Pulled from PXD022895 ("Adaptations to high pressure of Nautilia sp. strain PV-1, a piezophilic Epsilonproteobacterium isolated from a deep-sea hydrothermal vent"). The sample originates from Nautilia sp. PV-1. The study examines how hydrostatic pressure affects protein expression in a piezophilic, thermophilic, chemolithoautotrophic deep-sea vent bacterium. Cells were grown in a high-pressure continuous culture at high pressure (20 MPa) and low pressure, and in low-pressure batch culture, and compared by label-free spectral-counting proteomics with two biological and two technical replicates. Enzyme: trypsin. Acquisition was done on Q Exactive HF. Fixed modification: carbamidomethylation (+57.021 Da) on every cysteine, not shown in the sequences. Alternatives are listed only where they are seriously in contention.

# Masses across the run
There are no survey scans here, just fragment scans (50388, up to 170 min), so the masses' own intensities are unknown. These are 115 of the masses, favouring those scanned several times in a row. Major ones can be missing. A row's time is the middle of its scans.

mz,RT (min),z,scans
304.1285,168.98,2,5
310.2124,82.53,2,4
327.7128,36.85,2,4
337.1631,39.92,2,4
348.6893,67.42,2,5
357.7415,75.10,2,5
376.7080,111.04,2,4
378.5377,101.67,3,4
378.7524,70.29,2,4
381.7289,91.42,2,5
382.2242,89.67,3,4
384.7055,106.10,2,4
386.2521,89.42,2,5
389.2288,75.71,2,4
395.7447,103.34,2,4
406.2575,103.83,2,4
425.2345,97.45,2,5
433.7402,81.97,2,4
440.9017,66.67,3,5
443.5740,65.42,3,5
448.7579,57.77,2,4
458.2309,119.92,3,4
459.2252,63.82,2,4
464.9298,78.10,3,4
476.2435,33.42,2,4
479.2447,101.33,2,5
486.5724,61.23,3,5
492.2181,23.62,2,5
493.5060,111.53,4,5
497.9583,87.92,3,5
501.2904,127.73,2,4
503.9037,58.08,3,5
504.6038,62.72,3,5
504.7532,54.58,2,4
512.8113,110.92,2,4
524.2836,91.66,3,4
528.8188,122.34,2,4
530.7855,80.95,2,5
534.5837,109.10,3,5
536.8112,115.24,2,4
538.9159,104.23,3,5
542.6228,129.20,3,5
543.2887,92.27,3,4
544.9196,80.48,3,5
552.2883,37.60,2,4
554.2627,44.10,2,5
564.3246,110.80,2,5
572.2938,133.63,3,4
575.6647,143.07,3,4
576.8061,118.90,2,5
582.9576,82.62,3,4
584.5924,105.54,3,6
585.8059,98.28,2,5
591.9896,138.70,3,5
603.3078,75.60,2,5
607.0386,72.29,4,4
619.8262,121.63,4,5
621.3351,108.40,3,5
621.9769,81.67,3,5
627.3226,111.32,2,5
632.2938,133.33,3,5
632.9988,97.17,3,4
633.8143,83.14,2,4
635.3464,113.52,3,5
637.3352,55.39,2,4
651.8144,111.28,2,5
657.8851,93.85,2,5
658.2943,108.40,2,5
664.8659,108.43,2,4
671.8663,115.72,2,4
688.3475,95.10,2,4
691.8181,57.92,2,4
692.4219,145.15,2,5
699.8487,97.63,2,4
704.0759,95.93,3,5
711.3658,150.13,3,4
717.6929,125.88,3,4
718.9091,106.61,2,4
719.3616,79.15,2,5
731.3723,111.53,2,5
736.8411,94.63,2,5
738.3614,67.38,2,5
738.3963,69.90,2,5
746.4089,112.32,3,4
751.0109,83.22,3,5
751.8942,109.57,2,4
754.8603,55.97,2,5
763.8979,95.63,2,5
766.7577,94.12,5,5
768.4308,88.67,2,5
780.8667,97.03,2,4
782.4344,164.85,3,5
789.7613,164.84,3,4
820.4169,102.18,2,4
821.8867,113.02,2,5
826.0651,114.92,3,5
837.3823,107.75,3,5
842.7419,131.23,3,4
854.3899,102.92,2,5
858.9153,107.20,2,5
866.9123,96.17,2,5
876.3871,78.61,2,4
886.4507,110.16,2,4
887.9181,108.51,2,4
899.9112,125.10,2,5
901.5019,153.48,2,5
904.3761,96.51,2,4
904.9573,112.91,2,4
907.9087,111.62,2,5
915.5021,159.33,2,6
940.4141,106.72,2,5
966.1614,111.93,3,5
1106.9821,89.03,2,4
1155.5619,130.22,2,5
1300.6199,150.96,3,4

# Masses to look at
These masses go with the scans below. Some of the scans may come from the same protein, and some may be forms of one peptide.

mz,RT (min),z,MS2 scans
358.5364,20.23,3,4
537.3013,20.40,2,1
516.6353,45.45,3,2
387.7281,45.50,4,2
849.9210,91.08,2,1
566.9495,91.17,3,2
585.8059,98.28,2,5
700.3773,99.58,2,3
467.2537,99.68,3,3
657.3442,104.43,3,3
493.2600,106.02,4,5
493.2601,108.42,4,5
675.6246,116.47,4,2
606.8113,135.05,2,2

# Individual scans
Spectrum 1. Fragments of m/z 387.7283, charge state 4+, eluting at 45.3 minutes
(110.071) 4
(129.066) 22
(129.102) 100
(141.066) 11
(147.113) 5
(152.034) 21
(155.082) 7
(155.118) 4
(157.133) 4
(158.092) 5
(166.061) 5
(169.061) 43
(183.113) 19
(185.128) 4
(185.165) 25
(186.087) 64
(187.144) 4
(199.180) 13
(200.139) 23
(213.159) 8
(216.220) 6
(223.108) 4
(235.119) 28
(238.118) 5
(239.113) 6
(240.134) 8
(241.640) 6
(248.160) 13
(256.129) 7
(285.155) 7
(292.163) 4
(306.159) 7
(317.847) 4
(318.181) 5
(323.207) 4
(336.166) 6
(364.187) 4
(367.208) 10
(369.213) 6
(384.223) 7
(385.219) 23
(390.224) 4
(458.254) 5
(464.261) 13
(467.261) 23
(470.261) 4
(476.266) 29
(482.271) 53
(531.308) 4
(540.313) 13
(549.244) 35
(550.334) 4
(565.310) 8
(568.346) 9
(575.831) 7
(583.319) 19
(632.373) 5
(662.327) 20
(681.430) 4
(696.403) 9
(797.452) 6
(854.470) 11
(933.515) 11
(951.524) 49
Suggested sequence: no reliable match

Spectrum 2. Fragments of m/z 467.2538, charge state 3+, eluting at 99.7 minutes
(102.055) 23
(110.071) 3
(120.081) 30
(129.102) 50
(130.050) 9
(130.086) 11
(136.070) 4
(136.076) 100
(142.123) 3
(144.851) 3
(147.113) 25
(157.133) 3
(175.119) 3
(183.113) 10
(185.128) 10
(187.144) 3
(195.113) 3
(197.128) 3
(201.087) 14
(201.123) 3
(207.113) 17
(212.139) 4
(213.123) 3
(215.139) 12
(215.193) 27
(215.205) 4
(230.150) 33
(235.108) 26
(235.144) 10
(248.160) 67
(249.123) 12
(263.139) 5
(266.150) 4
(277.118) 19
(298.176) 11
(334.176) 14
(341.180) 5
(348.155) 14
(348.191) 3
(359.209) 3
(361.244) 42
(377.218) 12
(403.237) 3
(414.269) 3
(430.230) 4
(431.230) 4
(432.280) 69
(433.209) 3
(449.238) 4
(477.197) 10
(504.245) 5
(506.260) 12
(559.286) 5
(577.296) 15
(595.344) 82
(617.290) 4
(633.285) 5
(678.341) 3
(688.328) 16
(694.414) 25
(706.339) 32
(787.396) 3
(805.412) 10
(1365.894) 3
Suggested sequence: TKFEAEVYALTK
Reliability: 99%
Source protein: Elongation factor Tu (tuf, B9L7I8, Nautilia profundicola)
Annotation:
(102.055) 23 "imm(E)"
(110.071) 3 "?"
(120.081) 30 "imm(F)"
(129.102) 50 "y1-H2O"
(130.050) 9 "?"
(130.086) 11 "y1-NH3"
(136.070) 4 "?"
(136.076) 100 "imm(Y)"
(142.123) 3 "?"
(144.851) 3 "?"
(147.113) 25 "y1"
(157.133) 3 "int. AL-CO"
(175.119) 3 "?"
(183.113) 10 "?"
(185.128) 10 "int. AL"
(187.144) 3 "int. LT-CO"
(195.113) 3 "?"
(197.128) 3 "int. LT-H2O"
(201.087) 14 "int. EA"
(201.123) 3 "?"
(207.113) 17 "int. YA-CO"
(212.139) 4 "b2-H2O"
(213.123) 3 "b2-NH3"
(215.139) 12 "int. LT"
(215.193) 27 "?"
(215.205) 4 "?"
(230.150) 33 "b2"
(235.108) 26 "int. YA"
(235.144) 10 "int. VY-CO"
(248.160) 67 "y2"
(249.123) 12 "int. FE-CO"
(263.139) 5 "int. VY"
(266.150) 4 "?"
(277.118) 19 "int. FE"
(298.176) 11 "y5²⁺"
(334.176) 14 "int. VYA"
(341.180) 5 "?"
(348.155) 14 "int. FEA"
(348.191) 3 "int. YAL"
(359.209) 3 "b3-H2O"
(361.244) 42 "y3"
(377.218) 12 "b3"
(403.237) 3 "?"
(414.269) 3 "y4-H2O"
(430.230) 4 "?"
(431.230) 4 "?"
(432.280) 69 "y4"
(433.209) 3 "?"
(449.238) 4 "int. YALT"
(477.197) 10 "int. FEAE"
(504.245) 5 "?"
(506.260) 12 "b4"
(559.286) 5 "b5-H2O"
(577.296) 15 "b5"
(595.344) 82 "y5"
(617.290) 4 "?"
(633.285) 5 "?"
(678.341) 3 "a6"
(688.328) 16 "b6-H2O"
(694.414) 25 "y6"
(706.339) 32 "b6"
(787.396) 3 "b7-H2O"
(805.412) 10 "b7"
(1365.894) 3 "?"

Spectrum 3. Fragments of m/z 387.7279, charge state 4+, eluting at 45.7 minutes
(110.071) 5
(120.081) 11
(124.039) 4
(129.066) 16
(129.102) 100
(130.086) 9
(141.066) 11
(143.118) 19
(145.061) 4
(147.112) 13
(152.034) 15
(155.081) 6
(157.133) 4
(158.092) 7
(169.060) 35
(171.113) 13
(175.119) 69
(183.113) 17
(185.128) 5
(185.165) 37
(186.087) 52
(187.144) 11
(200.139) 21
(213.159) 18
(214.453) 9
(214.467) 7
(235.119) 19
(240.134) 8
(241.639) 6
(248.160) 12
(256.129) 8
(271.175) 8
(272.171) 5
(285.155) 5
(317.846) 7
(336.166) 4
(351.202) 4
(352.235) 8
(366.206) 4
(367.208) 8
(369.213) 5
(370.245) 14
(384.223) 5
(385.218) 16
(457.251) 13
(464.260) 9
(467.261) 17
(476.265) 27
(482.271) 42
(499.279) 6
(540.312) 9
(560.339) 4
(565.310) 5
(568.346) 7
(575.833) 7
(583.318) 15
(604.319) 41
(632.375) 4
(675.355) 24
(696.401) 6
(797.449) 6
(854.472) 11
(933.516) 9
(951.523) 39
Suggested sequence: no peptide assigned

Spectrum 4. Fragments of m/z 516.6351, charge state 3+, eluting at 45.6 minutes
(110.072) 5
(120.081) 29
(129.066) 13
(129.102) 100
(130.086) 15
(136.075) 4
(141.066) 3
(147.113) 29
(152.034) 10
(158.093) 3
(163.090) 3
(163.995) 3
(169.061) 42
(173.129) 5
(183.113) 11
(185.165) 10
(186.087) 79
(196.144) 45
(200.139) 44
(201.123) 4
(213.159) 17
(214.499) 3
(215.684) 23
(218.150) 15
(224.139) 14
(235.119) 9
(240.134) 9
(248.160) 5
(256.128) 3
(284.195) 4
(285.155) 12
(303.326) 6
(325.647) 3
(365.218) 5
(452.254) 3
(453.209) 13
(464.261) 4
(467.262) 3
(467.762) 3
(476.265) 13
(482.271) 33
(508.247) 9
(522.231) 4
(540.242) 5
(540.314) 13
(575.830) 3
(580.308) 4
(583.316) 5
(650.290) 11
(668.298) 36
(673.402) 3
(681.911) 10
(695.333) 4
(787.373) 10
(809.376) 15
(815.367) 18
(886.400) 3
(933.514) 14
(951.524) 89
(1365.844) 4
Suggested sequence: unidentified

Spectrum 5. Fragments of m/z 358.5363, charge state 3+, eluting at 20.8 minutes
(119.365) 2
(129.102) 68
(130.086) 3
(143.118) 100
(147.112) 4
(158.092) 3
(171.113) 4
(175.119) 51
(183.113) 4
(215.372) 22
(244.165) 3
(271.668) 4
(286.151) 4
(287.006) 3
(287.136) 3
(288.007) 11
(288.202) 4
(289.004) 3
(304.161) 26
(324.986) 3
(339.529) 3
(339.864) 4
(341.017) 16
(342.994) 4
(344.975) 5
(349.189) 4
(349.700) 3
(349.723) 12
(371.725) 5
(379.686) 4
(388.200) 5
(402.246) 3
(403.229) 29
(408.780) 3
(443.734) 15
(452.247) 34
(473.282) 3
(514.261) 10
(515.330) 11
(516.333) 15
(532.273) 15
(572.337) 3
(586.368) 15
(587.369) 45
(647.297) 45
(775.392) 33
Suggested sequence: GIKKDEVER
Reliability: 99%
Source protein: Elongation factor Tu (tuf, B9L7I8, Nautilia profundicola)
Annotation:
(119.365) 2 "?"
(129.102) 68 "?"
(130.086) 3 "?"
(143.118) 100 "a2"
(147.112) 4 "?"
(158.092) 3 "y1-NH3"
(171.113) 4 "b2"
(175.119) 51 "y1"
(183.113) 4 "?"
(215.372) 22 "?"
(244.165) 3 "?"
(271.668) 4 "b5²⁺"
(286.151) 4 "y2-H2O"
(287.006) 3 "?"
(287.136) 3 "y2-NH3"
(288.007) 11 "?"
(288.202) 4 "?"
(289.004) 3 "?"
(304.161) 26 "y2"
(324.986) 3 "?"
(339.529) 3 "y8³⁺"
(339.864) 4 "?"
(341.017) 16 "?"
(342.994) 4 "?"
(344.975) 5 "?"
(349.189) 4 "?"
(349.700) 3 "?"
(349.723) 12 "?"
(371.725) 5 "?"
(379.686) 4 "y6-NH3²⁺"
(388.200) 5 "y6²⁺"
(402.246) 3 "?"
(403.229) 29 "y3"
(408.780) 3 "?"
(443.734) 15 "y7-NH3²⁺"
(452.247) 34 "y7²⁺"
(473.282) 3 "?"
(514.261) 10 "y4-H2O"
(515.330) 11 "?"
(516.333) 15 "?"
(532.273) 15 "y4"
(572.337) 3 "?"
(586.368) 15 "?"
(587.369) 45 "?"
(647.297) 45 "y5"
(775.392) 33 "y6"

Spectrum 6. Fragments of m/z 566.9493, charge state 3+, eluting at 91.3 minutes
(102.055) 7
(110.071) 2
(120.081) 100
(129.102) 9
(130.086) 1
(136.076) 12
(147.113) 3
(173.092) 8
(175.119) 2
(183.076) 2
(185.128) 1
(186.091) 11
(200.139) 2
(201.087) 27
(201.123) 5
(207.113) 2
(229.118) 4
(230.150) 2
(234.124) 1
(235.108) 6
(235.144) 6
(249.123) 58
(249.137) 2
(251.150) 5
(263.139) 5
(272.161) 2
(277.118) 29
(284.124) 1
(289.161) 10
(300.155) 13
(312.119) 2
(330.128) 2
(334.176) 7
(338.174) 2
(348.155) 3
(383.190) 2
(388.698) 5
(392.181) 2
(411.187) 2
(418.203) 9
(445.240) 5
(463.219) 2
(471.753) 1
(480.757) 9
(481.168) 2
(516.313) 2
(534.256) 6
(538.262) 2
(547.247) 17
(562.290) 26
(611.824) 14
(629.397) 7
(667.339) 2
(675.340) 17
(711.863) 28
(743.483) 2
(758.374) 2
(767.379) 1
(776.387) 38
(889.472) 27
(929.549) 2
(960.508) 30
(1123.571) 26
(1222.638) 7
Suggested sequence: FEAEVYALTKEEGGR
Reliability: 99%
Source protein: Elongation factor Tu (tuf, B9L7I8, Nautilia profundicola)
Annotation:
(102.055) 7 "imm(E)"
(110.071) 2 "?"
(120.081) 100 "imm(F)"
(129.102) 9 "?"
(130.086) 1 "?"
(136.076) 12 "imm(Y)"
(147.113) 3 "?"
(173.092) 8 "int. EA-CO"
(175.119) 2 "y1"
(183.076) 2 "int. EA-H2O"
(185.128) 1 "int. AL"
(186.091) 11 "?"
(200.139) 2 "?"
(201.087) 27 "int. EA"
(201.123) 5 "int. EV-CO"
(207.113) 2 "int. YA-CO"
(229.118) 4 "int. EV"
(230.150) 2 "int. TK"
(234.124) 1 "?"
(235.108) 6 "int. YA"
(235.144) 6 "int. VY-CO"
(249.123) 58 "a2"
(249.137) 2 "?"
(251.150) 5 "?"
(263.139) 5 "int. VY"
(272.161) 2 "?"
(277.118) 29 "b2"
(284.124) 1 "?"
(289.161) 10 "y3"
(300.155) 13 "int. AEV"
(312.119) 2 "int. EAE-H2O"
(330.128) 2 "int. EAE"
(334.176) 7 "int. VYA"
(338.174) 2 "y6²⁺"
(348.155) 3 "b3"
(383.190) 2 "?"
(388.698) 5 "y7²⁺"
(392.181) 2 "int. EVY"
(411.187) 2 "?"
(418.203) 9 "y4"
(445.240) 5 "y8²⁺"
(463.219) 2 "int. AEVY"
(471.753) 1 "y9-H2O²⁺"
(480.757) 9 "y9²⁺"
(481.168) 2 "?"
(516.313) 2 "?"
(534.256) 6 "?"
(538.262) 2 "?"
(547.247) 17 "y5"
(562.290) 26 "y10²⁺"
(611.824) 14 "y11²⁺"
(629.397) 7 "?"
(667.339) 2 "y12-H2O²⁺"
(675.340) 17 "y6"
(711.863) 28 "y13²⁺"
(743.483) 2 "?"
(758.374) 2 "y7-H2O"
(767.379) 1 "y14-H2O²⁺"
(776.387) 38 "y7"
(889.472) 27 "y8"
(929.549) 2 "?"
(960.508) 30 "y9"
(1123.571) 26 "y10"
(1222.638) 7 "y11"

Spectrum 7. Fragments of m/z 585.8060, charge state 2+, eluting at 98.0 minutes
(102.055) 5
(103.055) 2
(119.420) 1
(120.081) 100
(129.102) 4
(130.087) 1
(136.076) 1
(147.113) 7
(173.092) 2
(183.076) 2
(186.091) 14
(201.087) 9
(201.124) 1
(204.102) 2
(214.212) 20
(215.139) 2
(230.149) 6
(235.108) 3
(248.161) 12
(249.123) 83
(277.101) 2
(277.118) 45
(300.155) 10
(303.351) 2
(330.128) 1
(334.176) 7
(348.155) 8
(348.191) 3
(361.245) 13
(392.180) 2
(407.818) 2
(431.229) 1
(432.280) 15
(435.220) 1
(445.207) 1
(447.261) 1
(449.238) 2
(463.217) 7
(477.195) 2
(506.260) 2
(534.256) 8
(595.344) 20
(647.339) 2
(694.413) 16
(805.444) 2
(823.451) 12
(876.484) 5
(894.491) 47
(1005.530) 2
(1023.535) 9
Relative to scan 2, the neutral mass is about 229.14 Da lighter. Recurring here: that scan's y1, y2, y3, y4, y5 and y6. Shifted by that mass: that scan's b4 to 277.118 (b2 here), b5 to 348.155 (b3 here), b6 to 477.195 (b4 here).
Suggested sequence: FEAEVYALTK
Reliability: 99%
Source protein: Elongation factor Tu (tuf, B9L7I8, Nautilia profundicola)
Annotation:
(102.055) 5 "imm(E)"
(103.055) 2 "?"
(119.420) 1 "?"
(120.081) 100 "imm(F)"
(129.102) 4 "y1-H2O"
(130.087) 1 "y1-NH3"
(136.076) 1 "imm(Y)"
(147.113) 7 "y1"
(173.092) 2 "int. EA-CO"
(183.076) 2 "int. EA-H2O"
(186.091) 14 "?"
(201.087) 9 "int. EA"
(201.124) 1 "?"
(204.102) 2 "?"
(214.212) 20 "?"
(215.139) 2 "int. LT"
(230.149) 6 "y2-H2O"
(235.108) 3 "int. YA"
(248.161) 12 "y2"
(249.123) 83 "a2"
(277.101) 2 "?"
(277.118) 45 "b2"
(300.155) 10 "int. AEV"
(303.351) 2 "?"
(330.128) 1 "int. EAE"
(334.176) 7 "int. VYA"
(348.155) 8 "b3"
(348.191) 3 "int. YAL"
(361.245) 13 "y3"
(392.180) 2 "int. EVY"
(407.818) 2 "?"
(431.229) 1 "?"
(432.280) 15 "y4"
(435.220) 1 "?"
(445.207) 1 "?"
(447.261) 1 "int. VYAL"
(449.238) 2 "int. YALT"
(463.217) 7 "int. AEVY"
(477.195) 2 "b4"
(506.260) 2 "?"
(534.256) 8 "?"
(595.344) 20 "y5"
(647.339) 2 "?"
(694.413) 16 "y6"
(805.444) 2 "y7-H2O"
(823.451) 12 "y7"
(876.484) 5 "y8-H2O"
(894.491) 47 "y8"
(1005.530) 2 "y9-H2O"
(1023.535) 9 "y9"

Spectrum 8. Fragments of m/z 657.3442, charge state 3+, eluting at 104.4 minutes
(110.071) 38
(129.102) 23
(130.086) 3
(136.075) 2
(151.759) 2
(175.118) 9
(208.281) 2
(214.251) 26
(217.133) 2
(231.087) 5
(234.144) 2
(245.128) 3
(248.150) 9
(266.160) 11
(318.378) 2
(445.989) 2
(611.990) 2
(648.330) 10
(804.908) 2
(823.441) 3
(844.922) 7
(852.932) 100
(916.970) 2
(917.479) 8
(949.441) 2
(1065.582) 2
Suggested sequence: HKPFFNGYRPQFYIR
Reliability: 90%
Source protein: Elongation factor Tu (tuf, B9L7I8, Nautilia profundicola)
Annotation:
(110.071) 38 "imm(H)"
(129.102) 23 "?"
(130.086) 3 "?"
(136.075) 2 "imm(Y)"
(151.759) 2 "?"
(175.118) 9 "y1"
(208.281) 2 "?"
(214.251) 26 "?"
(217.133) 2 "int. PF-CO"
(231.087) 5 "?"
(234.144) 2 "?"
(245.128) 3 "int. PF"
(248.150) 9 "b2-H2O"
(266.160) 11 "b2"
(318.378) 2 "?"
(445.989) 2 "?"
(611.990) 2 "?"
(648.330) 10 "?"
(804.908) 2 "?"
(823.441) 3 "y6"
(844.922) 7 "?"
(852.932) 100 "y13²⁺"
(916.970) 2 "?"
(917.479) 8 "?"
(949.441) 2 "?"
(1065.582) 2 "?"

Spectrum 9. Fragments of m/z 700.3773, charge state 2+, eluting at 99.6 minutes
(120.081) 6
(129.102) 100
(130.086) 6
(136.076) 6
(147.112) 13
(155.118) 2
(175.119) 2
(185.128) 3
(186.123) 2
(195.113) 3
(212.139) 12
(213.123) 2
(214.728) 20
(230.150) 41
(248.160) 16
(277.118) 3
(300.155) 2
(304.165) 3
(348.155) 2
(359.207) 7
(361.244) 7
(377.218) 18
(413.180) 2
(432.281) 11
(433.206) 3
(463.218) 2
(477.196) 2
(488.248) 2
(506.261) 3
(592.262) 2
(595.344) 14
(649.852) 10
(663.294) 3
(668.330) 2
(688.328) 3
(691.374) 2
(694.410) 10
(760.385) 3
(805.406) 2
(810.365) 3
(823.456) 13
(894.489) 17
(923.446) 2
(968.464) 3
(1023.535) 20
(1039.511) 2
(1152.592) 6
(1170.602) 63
Same neutral mass as scan 2, at another charge and at about the same time. The peaks in common include scan 2's b4, b7, y1, y2, y3, y4, y5 and y6.
Suggested sequence: TKFEAEVYALTK
Reliability: 99%
Source protein: Elongation factor Tu (tuf, B9L7I8, Nautilia profundicola)
Annotation:
(120.081) 6 "imm(F)"
(129.102) 100 "y1-H2O"
(130.086) 6 "y1-NH3"
(136.076) 6 "imm(Y)"
(147.112) 13 "y1"
(155.118) 2 "?"
(175.119) 2 "?"
(185.128) 3 "int. AL"
(186.123) 2 "?"
(195.113) 3 "?"
(212.139) 12 "b2-H2O"
(213.123) 2 "b2-NH3"
(214.728) 20 "?"
(230.150) 41 "b2"
(248.160) 16 "y2"
(277.118) 3 "int. FE"
(300.155) 2 "int. AEV"
(304.165) 3 "?"
(348.155) 2 "int. FEA"
(359.207) 7 "b3-H2O"
(361.244) 7 "y3"
(377.218) 18 "b3"
(413.180) 2 "?"
(432.281) 11 "y4"
(433.206) 3 "?"
(463.218) 2 "int. AEVY"
(477.196) 2 "int. FEAE"
(488.248) 2 "b4-H2O"
(506.261) 3 "b4"
(592.262) 2 "?"
(595.344) 14 "y5"
(649.852) 10 "y11²⁺"
(663.294) 3 "?"
(668.330) 2 "?"
(688.328) 3 "b6-H2O"
(691.374) 2 "prec-H2O²⁺"
(694.410) 10 "y6"
(760.385) 3 "?"
(805.406) 2 "b7"
(810.365) 3 "?"
(823.456) 13 "y7"
(894.489) 17 "y8"
(923.446) 2 "?"
(968.464) 3 "b8"
(1023.535) 20 "y9"
(1039.511) 2 "b9"
(1152.592) 6 "b10"
(1170.602) 63 "y10"

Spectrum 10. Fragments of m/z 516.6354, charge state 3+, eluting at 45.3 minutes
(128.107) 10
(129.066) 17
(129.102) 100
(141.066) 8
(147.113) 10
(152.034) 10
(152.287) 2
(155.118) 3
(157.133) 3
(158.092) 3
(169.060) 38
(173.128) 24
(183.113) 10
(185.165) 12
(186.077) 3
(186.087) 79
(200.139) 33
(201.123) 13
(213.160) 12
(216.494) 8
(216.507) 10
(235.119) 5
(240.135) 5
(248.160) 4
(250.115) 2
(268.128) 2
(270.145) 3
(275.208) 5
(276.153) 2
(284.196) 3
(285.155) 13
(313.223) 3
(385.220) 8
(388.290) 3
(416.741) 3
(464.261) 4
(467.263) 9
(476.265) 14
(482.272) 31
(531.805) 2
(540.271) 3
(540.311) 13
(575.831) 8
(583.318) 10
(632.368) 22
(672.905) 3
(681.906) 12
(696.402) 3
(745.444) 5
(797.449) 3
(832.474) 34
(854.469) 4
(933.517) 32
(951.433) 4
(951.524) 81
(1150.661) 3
Suggested sequence: unknown

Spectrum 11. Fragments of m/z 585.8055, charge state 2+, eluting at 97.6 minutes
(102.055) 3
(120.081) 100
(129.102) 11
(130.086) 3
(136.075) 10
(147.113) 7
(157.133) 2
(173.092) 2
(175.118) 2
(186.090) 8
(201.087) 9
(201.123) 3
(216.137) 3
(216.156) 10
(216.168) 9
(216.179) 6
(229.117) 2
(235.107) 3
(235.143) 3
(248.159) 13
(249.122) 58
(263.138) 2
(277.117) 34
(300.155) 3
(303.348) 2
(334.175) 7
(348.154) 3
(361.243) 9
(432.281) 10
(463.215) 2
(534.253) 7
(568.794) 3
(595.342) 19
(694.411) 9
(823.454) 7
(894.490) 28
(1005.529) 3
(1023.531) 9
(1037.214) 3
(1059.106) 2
Same precursor as scan 7 and at about the same time. The peaks in common include that scan's y2, y3, y4, y5, y6, y7, y8 and y9.
Suggested sequence: FEAEVYALTK
Reliability: 99%
Source protein: Elongation factor Tu (tuf, B9L7I8, Nautilia profundicola)
Annotation:
(102.055) 3 "imm(E)"
(120.081) 100 "imm(F)"
(129.102) 11 "y1-H2O"
(130.086) 3 "y1-NH3"
(136.075) 10 "imm(Y)"
(147.113) 7 "y1"
(157.133) 2 "?"
(173.092) 2 "int. EA-CO"
(175.118) 2 "?"
(186.090) 8 "?"
(201.087) 9 "int. EA"
(201.123) 3 "int. EV-CO"
(216.137) 3 "?"
(216.156) 10 "?"
(216.168) 9 "?"
(216.179) 6 "?"
(229.117) 2 "int. EV"
(235.107) 3 "int. YA"
(235.143) 3 "int. VY-CO"
(248.159) 13 "y2"
(249.122) 58 "a2"
(263.138) 2 "int. VY"
(277.117) 34 "b2"
(300.155) 3 "int. AEV"
(303.348) 2 "?"
(334.175) 7 "int. VYA"
(348.154) 3 "b3"
(361.243) 9 "y3"
(432.281) 10 "y4"
(463.215) 2 "int. AEVY"
(534.253) 7 "?"
(568.794) 3 "?"
(595.342) 19 "y5"
(694.411) 9 "y6"
(823.454) 7 "y7"
(894.490) 28 "y8"
(1005.529) 3 "y9-H2O"
(1023.531) 9 "y9"
(1037.214) 3 "?"
(1059.106) 2 "?"

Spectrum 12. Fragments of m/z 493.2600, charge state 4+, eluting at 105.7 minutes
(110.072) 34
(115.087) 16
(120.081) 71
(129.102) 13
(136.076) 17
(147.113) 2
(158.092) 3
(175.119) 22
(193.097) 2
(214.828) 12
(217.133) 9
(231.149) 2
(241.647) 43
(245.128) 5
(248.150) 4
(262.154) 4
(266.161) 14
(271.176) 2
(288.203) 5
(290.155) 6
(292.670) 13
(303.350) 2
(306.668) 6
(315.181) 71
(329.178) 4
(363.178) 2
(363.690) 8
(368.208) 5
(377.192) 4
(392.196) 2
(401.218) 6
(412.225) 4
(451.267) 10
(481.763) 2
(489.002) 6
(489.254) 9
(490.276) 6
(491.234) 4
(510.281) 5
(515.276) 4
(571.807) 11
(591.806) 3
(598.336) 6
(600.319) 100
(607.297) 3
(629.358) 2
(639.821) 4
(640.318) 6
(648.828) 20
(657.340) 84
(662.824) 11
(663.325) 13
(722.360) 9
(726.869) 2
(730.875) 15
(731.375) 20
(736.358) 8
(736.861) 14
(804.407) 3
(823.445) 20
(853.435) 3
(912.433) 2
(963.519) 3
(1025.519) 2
The same neutral mass as scan 8, in a different charge state. Recurring here: that scan's b2, y1 and y6.
Suggested sequence: HKPFFNGYRPQFYIR
Reliability: 99%
Source protein: Elongation factor Tu (tuf, B9L7I8, Nautilia profundicola)
Annotation:
(110.072) 34 "imm(H)"
(115.087) 16 "?"
(120.081) 71 "imm(F)"
(129.102) 13 "?"
(136.076) 17 "imm(Y)"
(147.113) 2 "?"
(158.092) 3 "y1-NH3"
(175.119) 22 "y1"
(193.097) 2 "?"
(214.828) 12 "?"
(217.133) 9 "int. PF-CO"
(231.149) 2 "?"
(241.647) 43 "?"
(245.128) 5 "int. PF"
(248.150) 4 "b2-H2O"
(262.154) 4 "?"
(266.161) 14 "b2"
(271.176) 2 "y2-NH3"
(288.203) 5 "y2"
(290.155) 6 "?"
(292.670) 13 "?"
(303.350) 2 "?"
(306.668) 6 "?"
(315.181) 71 "?"
(329.178) 4 "b5²⁺"
(363.178) 2 "?"
(363.690) 8 "?"
(368.208) 5 "?"
(377.192) 4 "b6-H2O²⁺"
(392.196) 2 "int. PFF"
(401.218) 6 "?"
(412.225) 4 "y6²⁺"
(451.267) 10 "y3"
(481.763) 2 "y7-NH3²⁺"
(489.002) 6 "prec-NH3⁴⁺"
(489.254) 9 "prec-NH3⁴⁺ iso1"
(490.276) 6 "y7²⁺"
(491.234) 4 "int. NGYR"
(510.281) 5 "b4"
(515.276) 4 "?"
(571.807) 11 "y8²⁺"
(591.806) 3 "y9-NH3²⁺"
(598.336) 6 "y4"
(600.319) 100 "y9²⁺"
(607.297) 3 "?"
(629.358) 2 "?"
(639.821) 4 "?"
(640.318) 6 "b5-NH3"
(648.828) 20 "y10-NH3²⁺"
(657.340) 84 "prec³⁺"
(662.824) 11 "?"
(663.325) 13 "?"
(722.360) 9 "y11-NH3²⁺"
(726.869) 2 "?"
(730.875) 15 "y11²⁺"
(731.375) 20 "y11²⁺ iso1"
(736.358) 8 "?"
(736.861) 14 "?"
(804.407) 3 "y12²⁺"
(823.445) 20 "y6"
(853.435) 3 "?"
(912.433) 2 "?"
(963.519) 3 "?"
(1025.519) 2 "?"

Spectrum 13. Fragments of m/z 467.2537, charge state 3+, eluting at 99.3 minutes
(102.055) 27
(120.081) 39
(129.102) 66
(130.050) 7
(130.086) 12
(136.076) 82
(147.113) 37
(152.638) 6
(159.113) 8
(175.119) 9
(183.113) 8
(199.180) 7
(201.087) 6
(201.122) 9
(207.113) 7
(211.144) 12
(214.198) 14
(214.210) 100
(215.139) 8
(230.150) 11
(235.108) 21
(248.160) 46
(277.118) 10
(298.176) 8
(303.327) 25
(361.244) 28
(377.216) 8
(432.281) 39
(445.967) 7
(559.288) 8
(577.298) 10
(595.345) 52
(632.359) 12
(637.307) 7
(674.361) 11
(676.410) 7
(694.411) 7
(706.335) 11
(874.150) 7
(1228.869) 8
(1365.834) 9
Same precursor as scan 2 and at about the same time. Shared peaks include scan 2's b6, y1, y2, y3, y4, y5, y5²⁺ and y6.
Suggested sequence: TKFEAEVYALTK
Reliability: 99%
Source protein: Elongation factor Tu (tuf, B9L7I8, Nautilia profundicola)
Annotation:
(102.055) 27 "imm(E)"
(120.081) 39 "imm(F)"
(129.102) 66 "y1-H2O"
(130.050) 7 "?"
(130.086) 12 "y1-NH3"
(136.076) 82 "imm(Y)"
(147.113) 37 "y1"
(152.638) 6 "?"
(159.113) 8 "?"
(175.119) 9 "?"
(183.113) 8 "?"
(199.180) 7 "?"
(201.087) 6 "int. EA"
(201.122) 9 "?"
(207.113) 7 "int. YA-CO"
(211.144) 12 "?"
(214.198) 14 "?"
(214.210) 100 "?"
(215.139) 8 "int. LT"
(230.150) 11 "b2"
(235.108) 21 "int. YA"
(248.160) 46 "y2"
(277.118) 10 "int. FE"
(298.176) 8 "y5²⁺"
(303.327) 25 "?"
(361.244) 28 "y3"
(377.216) 8 "b3"
(432.281) 39 "y4"
(445.967) 7 "?"
(559.288) 8 "b5-H2O"
(577.298) 10 "b5"
(595.345) 52 "y5"
(632.359) 12 "?"
(637.307) 7 "?"
(674.361) 11 "?"
(676.410) 7 "?"
(694.411) 7 "y6"
(706.335) 11 "b6"
(874.150) 7 "?"
(1228.869) 8 "?"
(1365.834) 9 "?"

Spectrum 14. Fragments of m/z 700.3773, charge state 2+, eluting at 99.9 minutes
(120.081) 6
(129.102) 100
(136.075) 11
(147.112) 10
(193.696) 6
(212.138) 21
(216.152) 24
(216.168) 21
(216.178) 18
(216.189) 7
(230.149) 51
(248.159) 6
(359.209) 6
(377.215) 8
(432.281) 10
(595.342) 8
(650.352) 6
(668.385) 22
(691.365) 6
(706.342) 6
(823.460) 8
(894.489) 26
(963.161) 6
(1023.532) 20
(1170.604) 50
The same precursor as scan 9 and at about the same time. Shared peaks include scan 9's y1, y2, y4, y5, y7, y8, y9 and y10.
Suggested sequence: TKFEAEVYALTK
Reliability: 99%
Source protein: Elongation factor Tu (tuf, B9L7I8, Nautilia profundicola)
Annotation:
(120.081) 6 "imm(F)"
(129.102) 100 "y1-H2O"
(136.075) 11 "imm(Y)"
(147.112) 10 "y1"
(193.696) 6 "?"
(212.138) 21 "b2-H2O"
(216.152) 24 "?"
(216.168) 21 "?"
(216.178) 18 "?"
(216.189) 7 "?"
(230.149) 51 "b2"
(248.159) 6 "y2"
(359.209) 6 "b3-H2O"
(377.215) 8 "b3"
(432.281) 10 "y4"
(595.342) 8 "y5"
(650.352) 6 "?"
(668.385) 22 "?"
(691.365) 6 "prec-H2O²⁺"
(706.342) 6 "b6"
(823.460) 8 "y7"
(894.489) 26 "y8"
(963.161) 6 "?"
(1023.532) 20 "y9"
(1170.604) 50 "y10"

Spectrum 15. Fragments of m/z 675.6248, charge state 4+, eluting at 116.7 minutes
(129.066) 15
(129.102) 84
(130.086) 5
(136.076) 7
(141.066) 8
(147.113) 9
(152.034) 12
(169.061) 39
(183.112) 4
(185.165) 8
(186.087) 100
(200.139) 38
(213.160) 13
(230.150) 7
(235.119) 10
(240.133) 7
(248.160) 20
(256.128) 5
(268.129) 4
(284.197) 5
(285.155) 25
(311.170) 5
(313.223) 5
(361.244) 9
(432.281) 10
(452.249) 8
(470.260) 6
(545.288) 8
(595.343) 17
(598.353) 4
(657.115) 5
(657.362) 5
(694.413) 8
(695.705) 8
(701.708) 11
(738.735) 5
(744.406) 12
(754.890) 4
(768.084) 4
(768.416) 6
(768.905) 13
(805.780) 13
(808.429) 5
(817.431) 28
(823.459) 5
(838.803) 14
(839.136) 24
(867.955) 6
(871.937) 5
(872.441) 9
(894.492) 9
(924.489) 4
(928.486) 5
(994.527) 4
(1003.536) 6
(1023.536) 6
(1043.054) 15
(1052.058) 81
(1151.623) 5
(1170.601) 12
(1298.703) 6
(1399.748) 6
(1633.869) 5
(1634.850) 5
Suggested sequence: no confident match

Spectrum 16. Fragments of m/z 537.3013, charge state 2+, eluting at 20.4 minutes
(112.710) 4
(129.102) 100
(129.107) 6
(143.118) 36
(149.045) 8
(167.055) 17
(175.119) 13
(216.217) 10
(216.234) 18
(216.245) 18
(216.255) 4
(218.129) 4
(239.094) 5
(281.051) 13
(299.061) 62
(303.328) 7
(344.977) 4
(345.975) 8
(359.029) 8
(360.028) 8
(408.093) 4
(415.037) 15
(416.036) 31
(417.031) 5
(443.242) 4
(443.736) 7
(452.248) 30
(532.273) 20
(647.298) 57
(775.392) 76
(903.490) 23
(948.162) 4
The same neutral mass as scan 5, at another charge and at about the same time. Shared peaks include that scan's y1, y4, y5, y6 and y7²⁺.
Suggested sequence: GIKKDEVER
Reliability: 99%
Source protein: Elongation factor Tu (tuf, B9L7I8, Nautilia profundicola)
Annotation:
(112.710) 4 "?"
(129.102) 100 "?"
(129.107) 6 "?"
(143.118) 36 "a2"
(149.045) 8 "?"
(167.055) 17 "?"
(175.119) 13 "y1"
(216.217) 10 "?"
(216.234) 18 "?"
(216.245) 18 "?"
(216.255) 4 "?"
(218.129) 4 "?"
(239.094) 5 "?"
(281.051) 13 "?"
(299.061) 62 "?"
(303.328) 7 "?"
(344.977) 4 "?"
(345.975) 8 "?"
(359.029) 8 "?"
(360.028) 8 "?"
(408.093) 4 "?"
(415.037) 15 "?"
(416.036) 31 "?"
(417.031) 5 "?"
(443.242) 4 "y7-H2O²⁺"
(443.736) 7 "y7-NH3²⁺"
(452.248) 30 "y7²⁺"
(532.273) 20 "y4"
(647.298) 57 "y5"
(775.392) 76 "y6"
(903.490) 23 "y7"
(948.162) 4 "?"

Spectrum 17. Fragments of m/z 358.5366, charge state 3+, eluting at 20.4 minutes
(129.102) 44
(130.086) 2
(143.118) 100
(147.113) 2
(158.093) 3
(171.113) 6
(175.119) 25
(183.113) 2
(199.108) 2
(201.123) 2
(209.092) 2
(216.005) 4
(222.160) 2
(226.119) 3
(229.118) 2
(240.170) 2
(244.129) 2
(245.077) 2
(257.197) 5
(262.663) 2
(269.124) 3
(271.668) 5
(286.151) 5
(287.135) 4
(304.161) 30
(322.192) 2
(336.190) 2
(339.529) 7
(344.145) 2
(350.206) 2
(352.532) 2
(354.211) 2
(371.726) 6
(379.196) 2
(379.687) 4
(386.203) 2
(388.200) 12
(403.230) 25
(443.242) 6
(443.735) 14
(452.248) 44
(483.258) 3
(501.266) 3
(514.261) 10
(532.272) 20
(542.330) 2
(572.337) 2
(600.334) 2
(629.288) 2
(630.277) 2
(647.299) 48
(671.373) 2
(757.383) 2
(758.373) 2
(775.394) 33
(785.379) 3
The same neutral mass as scan 16, at another charge and at about the same time. Shared peaks include that scan's y1, y4, y5, y6 and y7²⁺.
Suggested sequence: GIKKDEVER
Reliability: 99%
Source protein: Elongation factor Tu (tuf, B9L7I8, Nautilia profundicola)
Annotation:
(129.102) 44 "?"
(130.086) 2 "?"
(143.118) 100 "a2"
(147.113) 2 "?"
(158.093) 3 "y1-NH3"
(171.113) 6 "b2"
(175.119) 25 "y1"
(183.113) 2 "?"
(199.108) 2 "?"
(201.123) 2 "int. EV-CO"
(209.092) 2 "?"
(216.005) 4 "?"
(222.160) 2 "?"
(226.119) 3 "?"
(229.118) 2 "int. EV"
(240.170) 2 "?"
(244.129) 2 "int. KD"
(245.077) 2 "int. DE"
(257.197) 5 "int. KK"
(262.663) 2 "b5-H2O²⁺"
(269.124) 3 "?"
(271.668) 5 "b5²⁺"
(286.151) 5 "y2-H2O"
(287.135) 4 "y2-NH3"
(304.161) 30 "y2"
(322.192) 2 "?"
(336.190) 2 "b6²⁺"
(339.529) 7 "y8³⁺"
(344.145) 2 "int. DEV"
(350.206) 2 "?"
(352.532) 2 "prec-H2O³⁺"
(354.211) 2 "?"
(371.726) 6 "?"
(379.196) 2 "y6-H2O²⁺"
(379.687) 4 "y6-NH3²⁺"
(386.203) 2 "y3-NH3"
(388.200) 12 "y6²⁺"
(403.230) 25 "y3"
(443.242) 6 "y7-H2O²⁺"
(443.735) 14 "y7-NH3²⁺"
(452.248) 44 "y7²⁺"
(483.258) 3 "?"
(501.266) 3 "int. KKDE"
(514.261) 10 "y4-H2O"
(532.272) 20 "y4"
(542.330) 2 "b5"
(572.337) 2 "?"
(600.334) 2 "?"
(629.288) 2 "y5-H2O"
(630.277) 2 "y5-NH3"
(647.299) 48 "y5"
(671.373) 2 "b6"
(757.383) 2 "y6-H2O"
(758.373) 2 "y6-NH3"
(775.394) 33 "y6"
(785.379) 3 "?"

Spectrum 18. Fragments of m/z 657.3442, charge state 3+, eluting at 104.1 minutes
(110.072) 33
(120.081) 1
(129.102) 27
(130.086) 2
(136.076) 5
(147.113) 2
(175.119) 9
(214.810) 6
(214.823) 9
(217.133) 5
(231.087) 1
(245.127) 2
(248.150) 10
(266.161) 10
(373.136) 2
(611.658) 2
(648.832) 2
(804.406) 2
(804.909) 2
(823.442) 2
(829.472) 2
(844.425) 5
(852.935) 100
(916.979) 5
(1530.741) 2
The same precursor as scan 8 and at about the same time. Recurring here: that scan's b2, y1, y6 and y13²⁺.
Suggested sequence: HKPFFNGYRPQFYIR
Reliability: 90%
Source protein: Elongation factor Tu (tuf, B9L7I8, Nautilia profundicola)
Annotation:
(110.072) 33 "imm(H)"
(120.081) 1 "imm(F)"
(129.102) 27 "?"
(130.086) 2 "?"
(136.076) 5 "imm(Y)"
(147.113) 2 "?"
(175.119) 9 "y1"
(214.810) 6 "?"
(214.823) 9 "?"
(217.133) 5 "int. PF-CO"
(231.087) 1 "?"
(245.127) 2 "int. PF"
(248.150) 10 "b2-H2O"
(266.161) 10 "b2"
(373.136) 2 "?"
(611.658) 2 "y14³⁺"
(648.832) 2 "y10-NH3²⁺"
(804.406) 2 "y12²⁺"
(804.909) 2 "y12²⁺ iso1"
(823.442) 2 "y6"
(829.472) 2 "?"
(844.425) 5 "y13-NH3²⁺"
(852.935) 100 "y13²⁺"
(916.979) 5 "y14²⁺"
(1530.741) 2 "?"

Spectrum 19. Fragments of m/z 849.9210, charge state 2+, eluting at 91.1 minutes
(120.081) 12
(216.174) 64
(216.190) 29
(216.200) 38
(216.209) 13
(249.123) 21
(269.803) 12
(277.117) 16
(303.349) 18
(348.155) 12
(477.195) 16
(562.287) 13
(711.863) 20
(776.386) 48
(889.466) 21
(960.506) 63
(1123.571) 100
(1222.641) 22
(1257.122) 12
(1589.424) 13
Same neutral mass as scan 6, in a different charge state and at about the same time. Shared peaks include scan 6's b3, y7, y8, y9, y10, y10²⁺, y11 and y13²⁺.
Suggested sequence: FEAEVYALTKEEGGR
Reliability: 99%
Source protein: Elongation factor Tu (tuf, B9L7I8, Nautilia profundicola)
Annotation:
(120.081) 12 "imm(F)"
(216.174) 64 "?"
(216.190) 29 "?"
(216.200) 38 "?"
(216.209) 13 "?"
(249.123) 21 "a2"
(269.803) 12 "?"
(277.117) 16 "b2"
(303.349) 18 "?"
(348.155) 12 "b3"
(477.195) 16 "b4"
(562.287) 13 "y10²⁺"
(711.863) 20 "y13²⁺"
(776.386) 48 "y7"
(889.466) 21 "y8"
(960.506) 63 "y9"
(1123.571) 100 "y10"
(1222.641) 22 "y11"
(1257.122) 12 "?"
(1589.424) 13 "?"

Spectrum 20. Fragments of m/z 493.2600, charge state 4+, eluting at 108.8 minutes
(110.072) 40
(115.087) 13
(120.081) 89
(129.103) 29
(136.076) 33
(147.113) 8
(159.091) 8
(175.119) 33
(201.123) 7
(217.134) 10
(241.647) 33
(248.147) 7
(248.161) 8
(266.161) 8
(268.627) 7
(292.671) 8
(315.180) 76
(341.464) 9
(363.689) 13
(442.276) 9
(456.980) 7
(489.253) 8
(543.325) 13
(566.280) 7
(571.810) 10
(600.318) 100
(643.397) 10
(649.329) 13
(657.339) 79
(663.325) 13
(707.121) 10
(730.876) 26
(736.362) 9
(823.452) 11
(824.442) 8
The same precursor as scan 12, but 3 min later. The peaks in common include scan 12's b2, y1, y6, y8²⁺, y9²⁺ and y11²⁺.
Suggested sequence: HKPFFNGYRPQFYIR
Reliability: 99%
Source protein: Elongation factor Tu (tuf, B9L7I8, Nautilia profundicola)
Annotation:
(110.072) 40 "imm(H)"
(115.087) 13 "?"
(120.081) 89 "imm(F)"
(129.103) 29 "?"
(136.076) 33 "imm(Y)"
(147.113) 8 "?"
(159.091) 8 "?"
(175.119) 33 "y1"
(201.123) 7 "?"
(217.134) 10 "?"
(241.647) 33 "?"
(248.147) 7 "b2-H2O"
(248.161) 8 "?"
(266.161) 8 "b2"
(268.627) 7 "?"
(292.671) 8 "?"
(315.180) 76 "?"
(341.464) 9 "?"
(363.689) 13 "?"
(442.276) 9 "?"
(456.980) 7 "?"
(489.253) 8 "?"
(543.325) 13 "?"
(566.280) 7 "?"
(571.810) 10 "y8²⁺"
(600.318) 100 "y9²⁺"
(643.397) 10 "?"
(649.329) 13 "?"
(657.339) 79 "?"
(663.325) 13 "?"
(707.121) 10 "?"
(730.876) 26 "y11²⁺"
(736.362) 9 "?"
(823.452) 11 "y6"
(824.442) 8 "?"

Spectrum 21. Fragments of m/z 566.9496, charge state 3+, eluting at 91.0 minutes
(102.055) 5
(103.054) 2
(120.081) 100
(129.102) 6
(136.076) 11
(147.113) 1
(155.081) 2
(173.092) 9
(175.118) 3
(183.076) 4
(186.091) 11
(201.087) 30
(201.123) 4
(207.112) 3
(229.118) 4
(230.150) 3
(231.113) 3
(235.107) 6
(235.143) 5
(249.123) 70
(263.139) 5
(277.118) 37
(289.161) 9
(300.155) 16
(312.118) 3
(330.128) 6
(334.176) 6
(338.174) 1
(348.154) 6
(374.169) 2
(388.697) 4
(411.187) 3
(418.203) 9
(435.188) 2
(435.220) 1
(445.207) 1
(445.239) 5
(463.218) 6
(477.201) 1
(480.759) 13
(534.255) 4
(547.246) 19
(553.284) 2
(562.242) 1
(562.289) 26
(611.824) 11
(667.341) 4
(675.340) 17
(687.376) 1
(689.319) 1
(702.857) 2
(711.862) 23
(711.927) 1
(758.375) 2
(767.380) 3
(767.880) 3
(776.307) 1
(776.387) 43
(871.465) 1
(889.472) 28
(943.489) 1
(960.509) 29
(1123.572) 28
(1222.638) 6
The same neutral mass as scan 19, at another charge and at about the same time. Shared peaks include scan 19's b4, y7, y8, y9, y10, y10²⁺, y11 and y13²⁺.
Suggested sequence: FEAEVYALTKEEGGR
Reliability: 99%
Source protein: Elongation factor Tu (tuf, B9L7I8, Nautilia profundicola)
Annotation:
(102.055) 5 "imm(E)"
(103.054) 2 "?"
(120.081) 100 "imm(F)"
(129.102) 6 "?"
(136.076) 11 "imm(Y)"
(147.113) 1 "?"
(155.081) 2 "?"
(173.092) 9 "int. EA-CO"
(175.118) 3 "y1"
(183.076) 4 "int. EA-H2O"
(186.091) 11 "?"
(201.087) 30 "int. EA"
(201.123) 4 "int. EV-CO"
(207.112) 3 "int. YA-CO"
(229.118) 4 "int. EV"
(230.150) 3 "int. TK"
(231.113) 3 "?"
(235.107) 6 "int. YA"
(235.143) 5 "int. VY-CO"
(249.123) 70 "a2"
(263.139) 5 "int. VY"
(277.118) 37 "b2"
(289.161) 9 "y3"
(300.155) 16 "int. AEV"
(312.118) 3 "int. EAE-H2O"
(330.128) 6 "int. EAE"
(334.176) 6 "int. VYA"
(338.174) 1 "y6²⁺"
(348.154) 6 "b3"
(374.169) 2 "?"
(388.697) 4 "y7²⁺"
(411.187) 3 "?"
(418.203) 9 "y4"
(435.188) 2 "?"
(435.220) 1 "?"
(445.207) 1 "?"
(445.239) 5 "y8²⁺"
(463.218) 6 "int. AEVY"
(477.201) 1 "b4"
(480.759) 13 "y9²⁺"
(534.255) 4 "?"
(547.246) 19 "y5"
(553.284) 2 "y10-H2O²⁺"
(562.242) 1 "?"
(562.289) 26 "y10²⁺"
(611.824) 11 "y11²⁺"
(667.341) 4 "y12-H2O²⁺"
(675.340) 17 "y6"
(687.376) 1 "?"
(689.319) 1 "?"
(702.857) 2 "y13-H2O²⁺"
(711.862) 23 "y13²⁺"
(711.927) 1 "?"
(758.375) 2 "y7-H2O"
(767.380) 3 "y14-H2O²⁺"
(767.880) 3 "y14-H2O²⁺ iso1"
(776.307) 1 "?"
(776.387) 43 "y7"
(871.465) 1 "y8-H2O"
(889.472) 28 "y8"
(943.489) 1 "y9-NH3"
(960.509) 29 "y9"
(1123.572) 28 "y10"
(1222.638) 6 "y11"

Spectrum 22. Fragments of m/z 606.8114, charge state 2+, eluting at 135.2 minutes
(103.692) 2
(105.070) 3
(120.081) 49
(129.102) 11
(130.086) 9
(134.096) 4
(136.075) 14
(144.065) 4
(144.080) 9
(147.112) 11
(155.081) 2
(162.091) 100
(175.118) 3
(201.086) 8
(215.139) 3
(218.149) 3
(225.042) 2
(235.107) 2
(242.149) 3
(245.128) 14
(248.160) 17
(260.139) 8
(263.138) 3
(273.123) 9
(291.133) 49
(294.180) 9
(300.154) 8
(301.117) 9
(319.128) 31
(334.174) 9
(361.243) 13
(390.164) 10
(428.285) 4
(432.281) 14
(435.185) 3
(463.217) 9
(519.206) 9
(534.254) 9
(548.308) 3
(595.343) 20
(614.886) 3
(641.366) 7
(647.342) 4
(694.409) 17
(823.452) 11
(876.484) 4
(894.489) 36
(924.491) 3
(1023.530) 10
Against scan 7, this peptide measures about 42.01 Da heavier. Recurring here: that scan's y2, y3, y4, y5, y6, y7, y8 and y9. Shifted by that mass: scan 7's b2 to 319.128, b3 to 390.164, b4 to 519.206.
Suggested sequence: (ac)-FEAEVYALTK
Reliability: 85%
Source protein: Elongation factor Tu (tuf, B9L7I8, Nautilia profundicola)
Annotation:
(103.692) 2 "?"
(105.070) 3 "?"
(120.081) 49 "imm(F)"
(129.102) 11 "y1-H2O"
(130.086) 9 "y1-NH3"
(134.096) 4 "?"
(136.075) 14 "imm(Y)"
(144.065) 4 "?"
(144.080) 9 "?"
(147.112) 11 "y1"
(155.081) 2 "?"
(162.091) 100 "a1"
(175.118) 3 "?"
(201.086) 8 "int. EA"
(215.139) 3 "int. LT"
(218.149) 3 "?"
(225.042) 2 "?"
(235.107) 2 "int. YA"
(242.149) 3 "?"
(245.128) 14 "?"
(248.160) 17 "y2"
(260.139) 8 "?"
(263.138) 3 "int. VY"
(273.123) 9 "?"
(291.133) 49 "a2"
(294.180) 9 "?"
(300.154) 8 "int. AEV"
(301.117) 9 "b2-H2O"
(319.128) 31 "b2"
(334.174) 9 "int. VYA"
(361.243) 13 "y3"
(390.164) 10 "b3"
(428.285) 4 "?"
(432.281) 14 "y4"
(435.185) 3 "?"
(463.217) 9 "int. AEVY"
(519.206) 9 "b4"
(534.254) 9 "?"
(548.308) 3 "?"
(595.343) 20 "y5"
(614.886) 3 "?"
(641.366) 7 "?"
(647.342) 4 "?"
(694.409) 17 "y6"
(823.452) 11 "y7"
(876.484) 4 "y8-H2O"
(894.489) 36 "y8"
(924.491) 3 "?"
(1023.530) 10 "y9"

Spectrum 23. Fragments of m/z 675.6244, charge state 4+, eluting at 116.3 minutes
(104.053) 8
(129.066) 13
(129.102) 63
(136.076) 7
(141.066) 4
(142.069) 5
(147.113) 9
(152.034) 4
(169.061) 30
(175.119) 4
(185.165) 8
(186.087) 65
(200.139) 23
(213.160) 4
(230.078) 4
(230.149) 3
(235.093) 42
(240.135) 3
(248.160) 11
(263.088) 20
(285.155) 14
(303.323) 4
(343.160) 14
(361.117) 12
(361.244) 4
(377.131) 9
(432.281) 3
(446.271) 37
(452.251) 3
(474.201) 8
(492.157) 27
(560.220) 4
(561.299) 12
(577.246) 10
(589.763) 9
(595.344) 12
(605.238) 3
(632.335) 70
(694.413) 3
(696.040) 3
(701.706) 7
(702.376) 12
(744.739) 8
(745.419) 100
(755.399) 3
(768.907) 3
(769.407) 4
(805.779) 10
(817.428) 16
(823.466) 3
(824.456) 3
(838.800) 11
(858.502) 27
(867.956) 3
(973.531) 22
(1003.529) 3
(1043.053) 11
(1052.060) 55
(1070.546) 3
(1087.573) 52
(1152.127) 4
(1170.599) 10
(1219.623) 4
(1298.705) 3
Suggested sequence: not identified

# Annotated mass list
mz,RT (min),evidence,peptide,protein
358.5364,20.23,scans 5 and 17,GIKKDEVER,tuf
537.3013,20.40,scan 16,GIKKDEVER,tuf
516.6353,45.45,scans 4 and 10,no label,-
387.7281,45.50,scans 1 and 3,no label,-
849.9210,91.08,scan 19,FEAEVYALTKEEGGR,tuf
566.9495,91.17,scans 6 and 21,FEAEVYALTKEEGGR,tuf
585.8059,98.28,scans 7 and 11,FEAEVYALTK,tuf
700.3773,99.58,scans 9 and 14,TKFEAEVYALTK,tuf
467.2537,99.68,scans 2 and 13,TKFEAEVYALTK,tuf
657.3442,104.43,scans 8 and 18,HKPFFNGYRPQFYIR,tuf
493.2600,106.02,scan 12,HKPFFNGYRPQFYIR,tuf
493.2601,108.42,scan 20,HKPFFNGYRPQFYIR,tuf
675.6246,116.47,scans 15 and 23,no label,-
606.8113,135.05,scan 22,(ac)-FEAEVYALTK,tuf

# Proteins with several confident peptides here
- Scans 2, 5, 6, 7, 8, 9, 11, 12, 13, 14, 16, 17, 18, 19, 20, 21 and 22: 5 peptides of Elongation factor Tu (tuf, B9L7I8, Nautilia profundicola). These scans cover residues 286-294 and 308-339 of its 399 residues.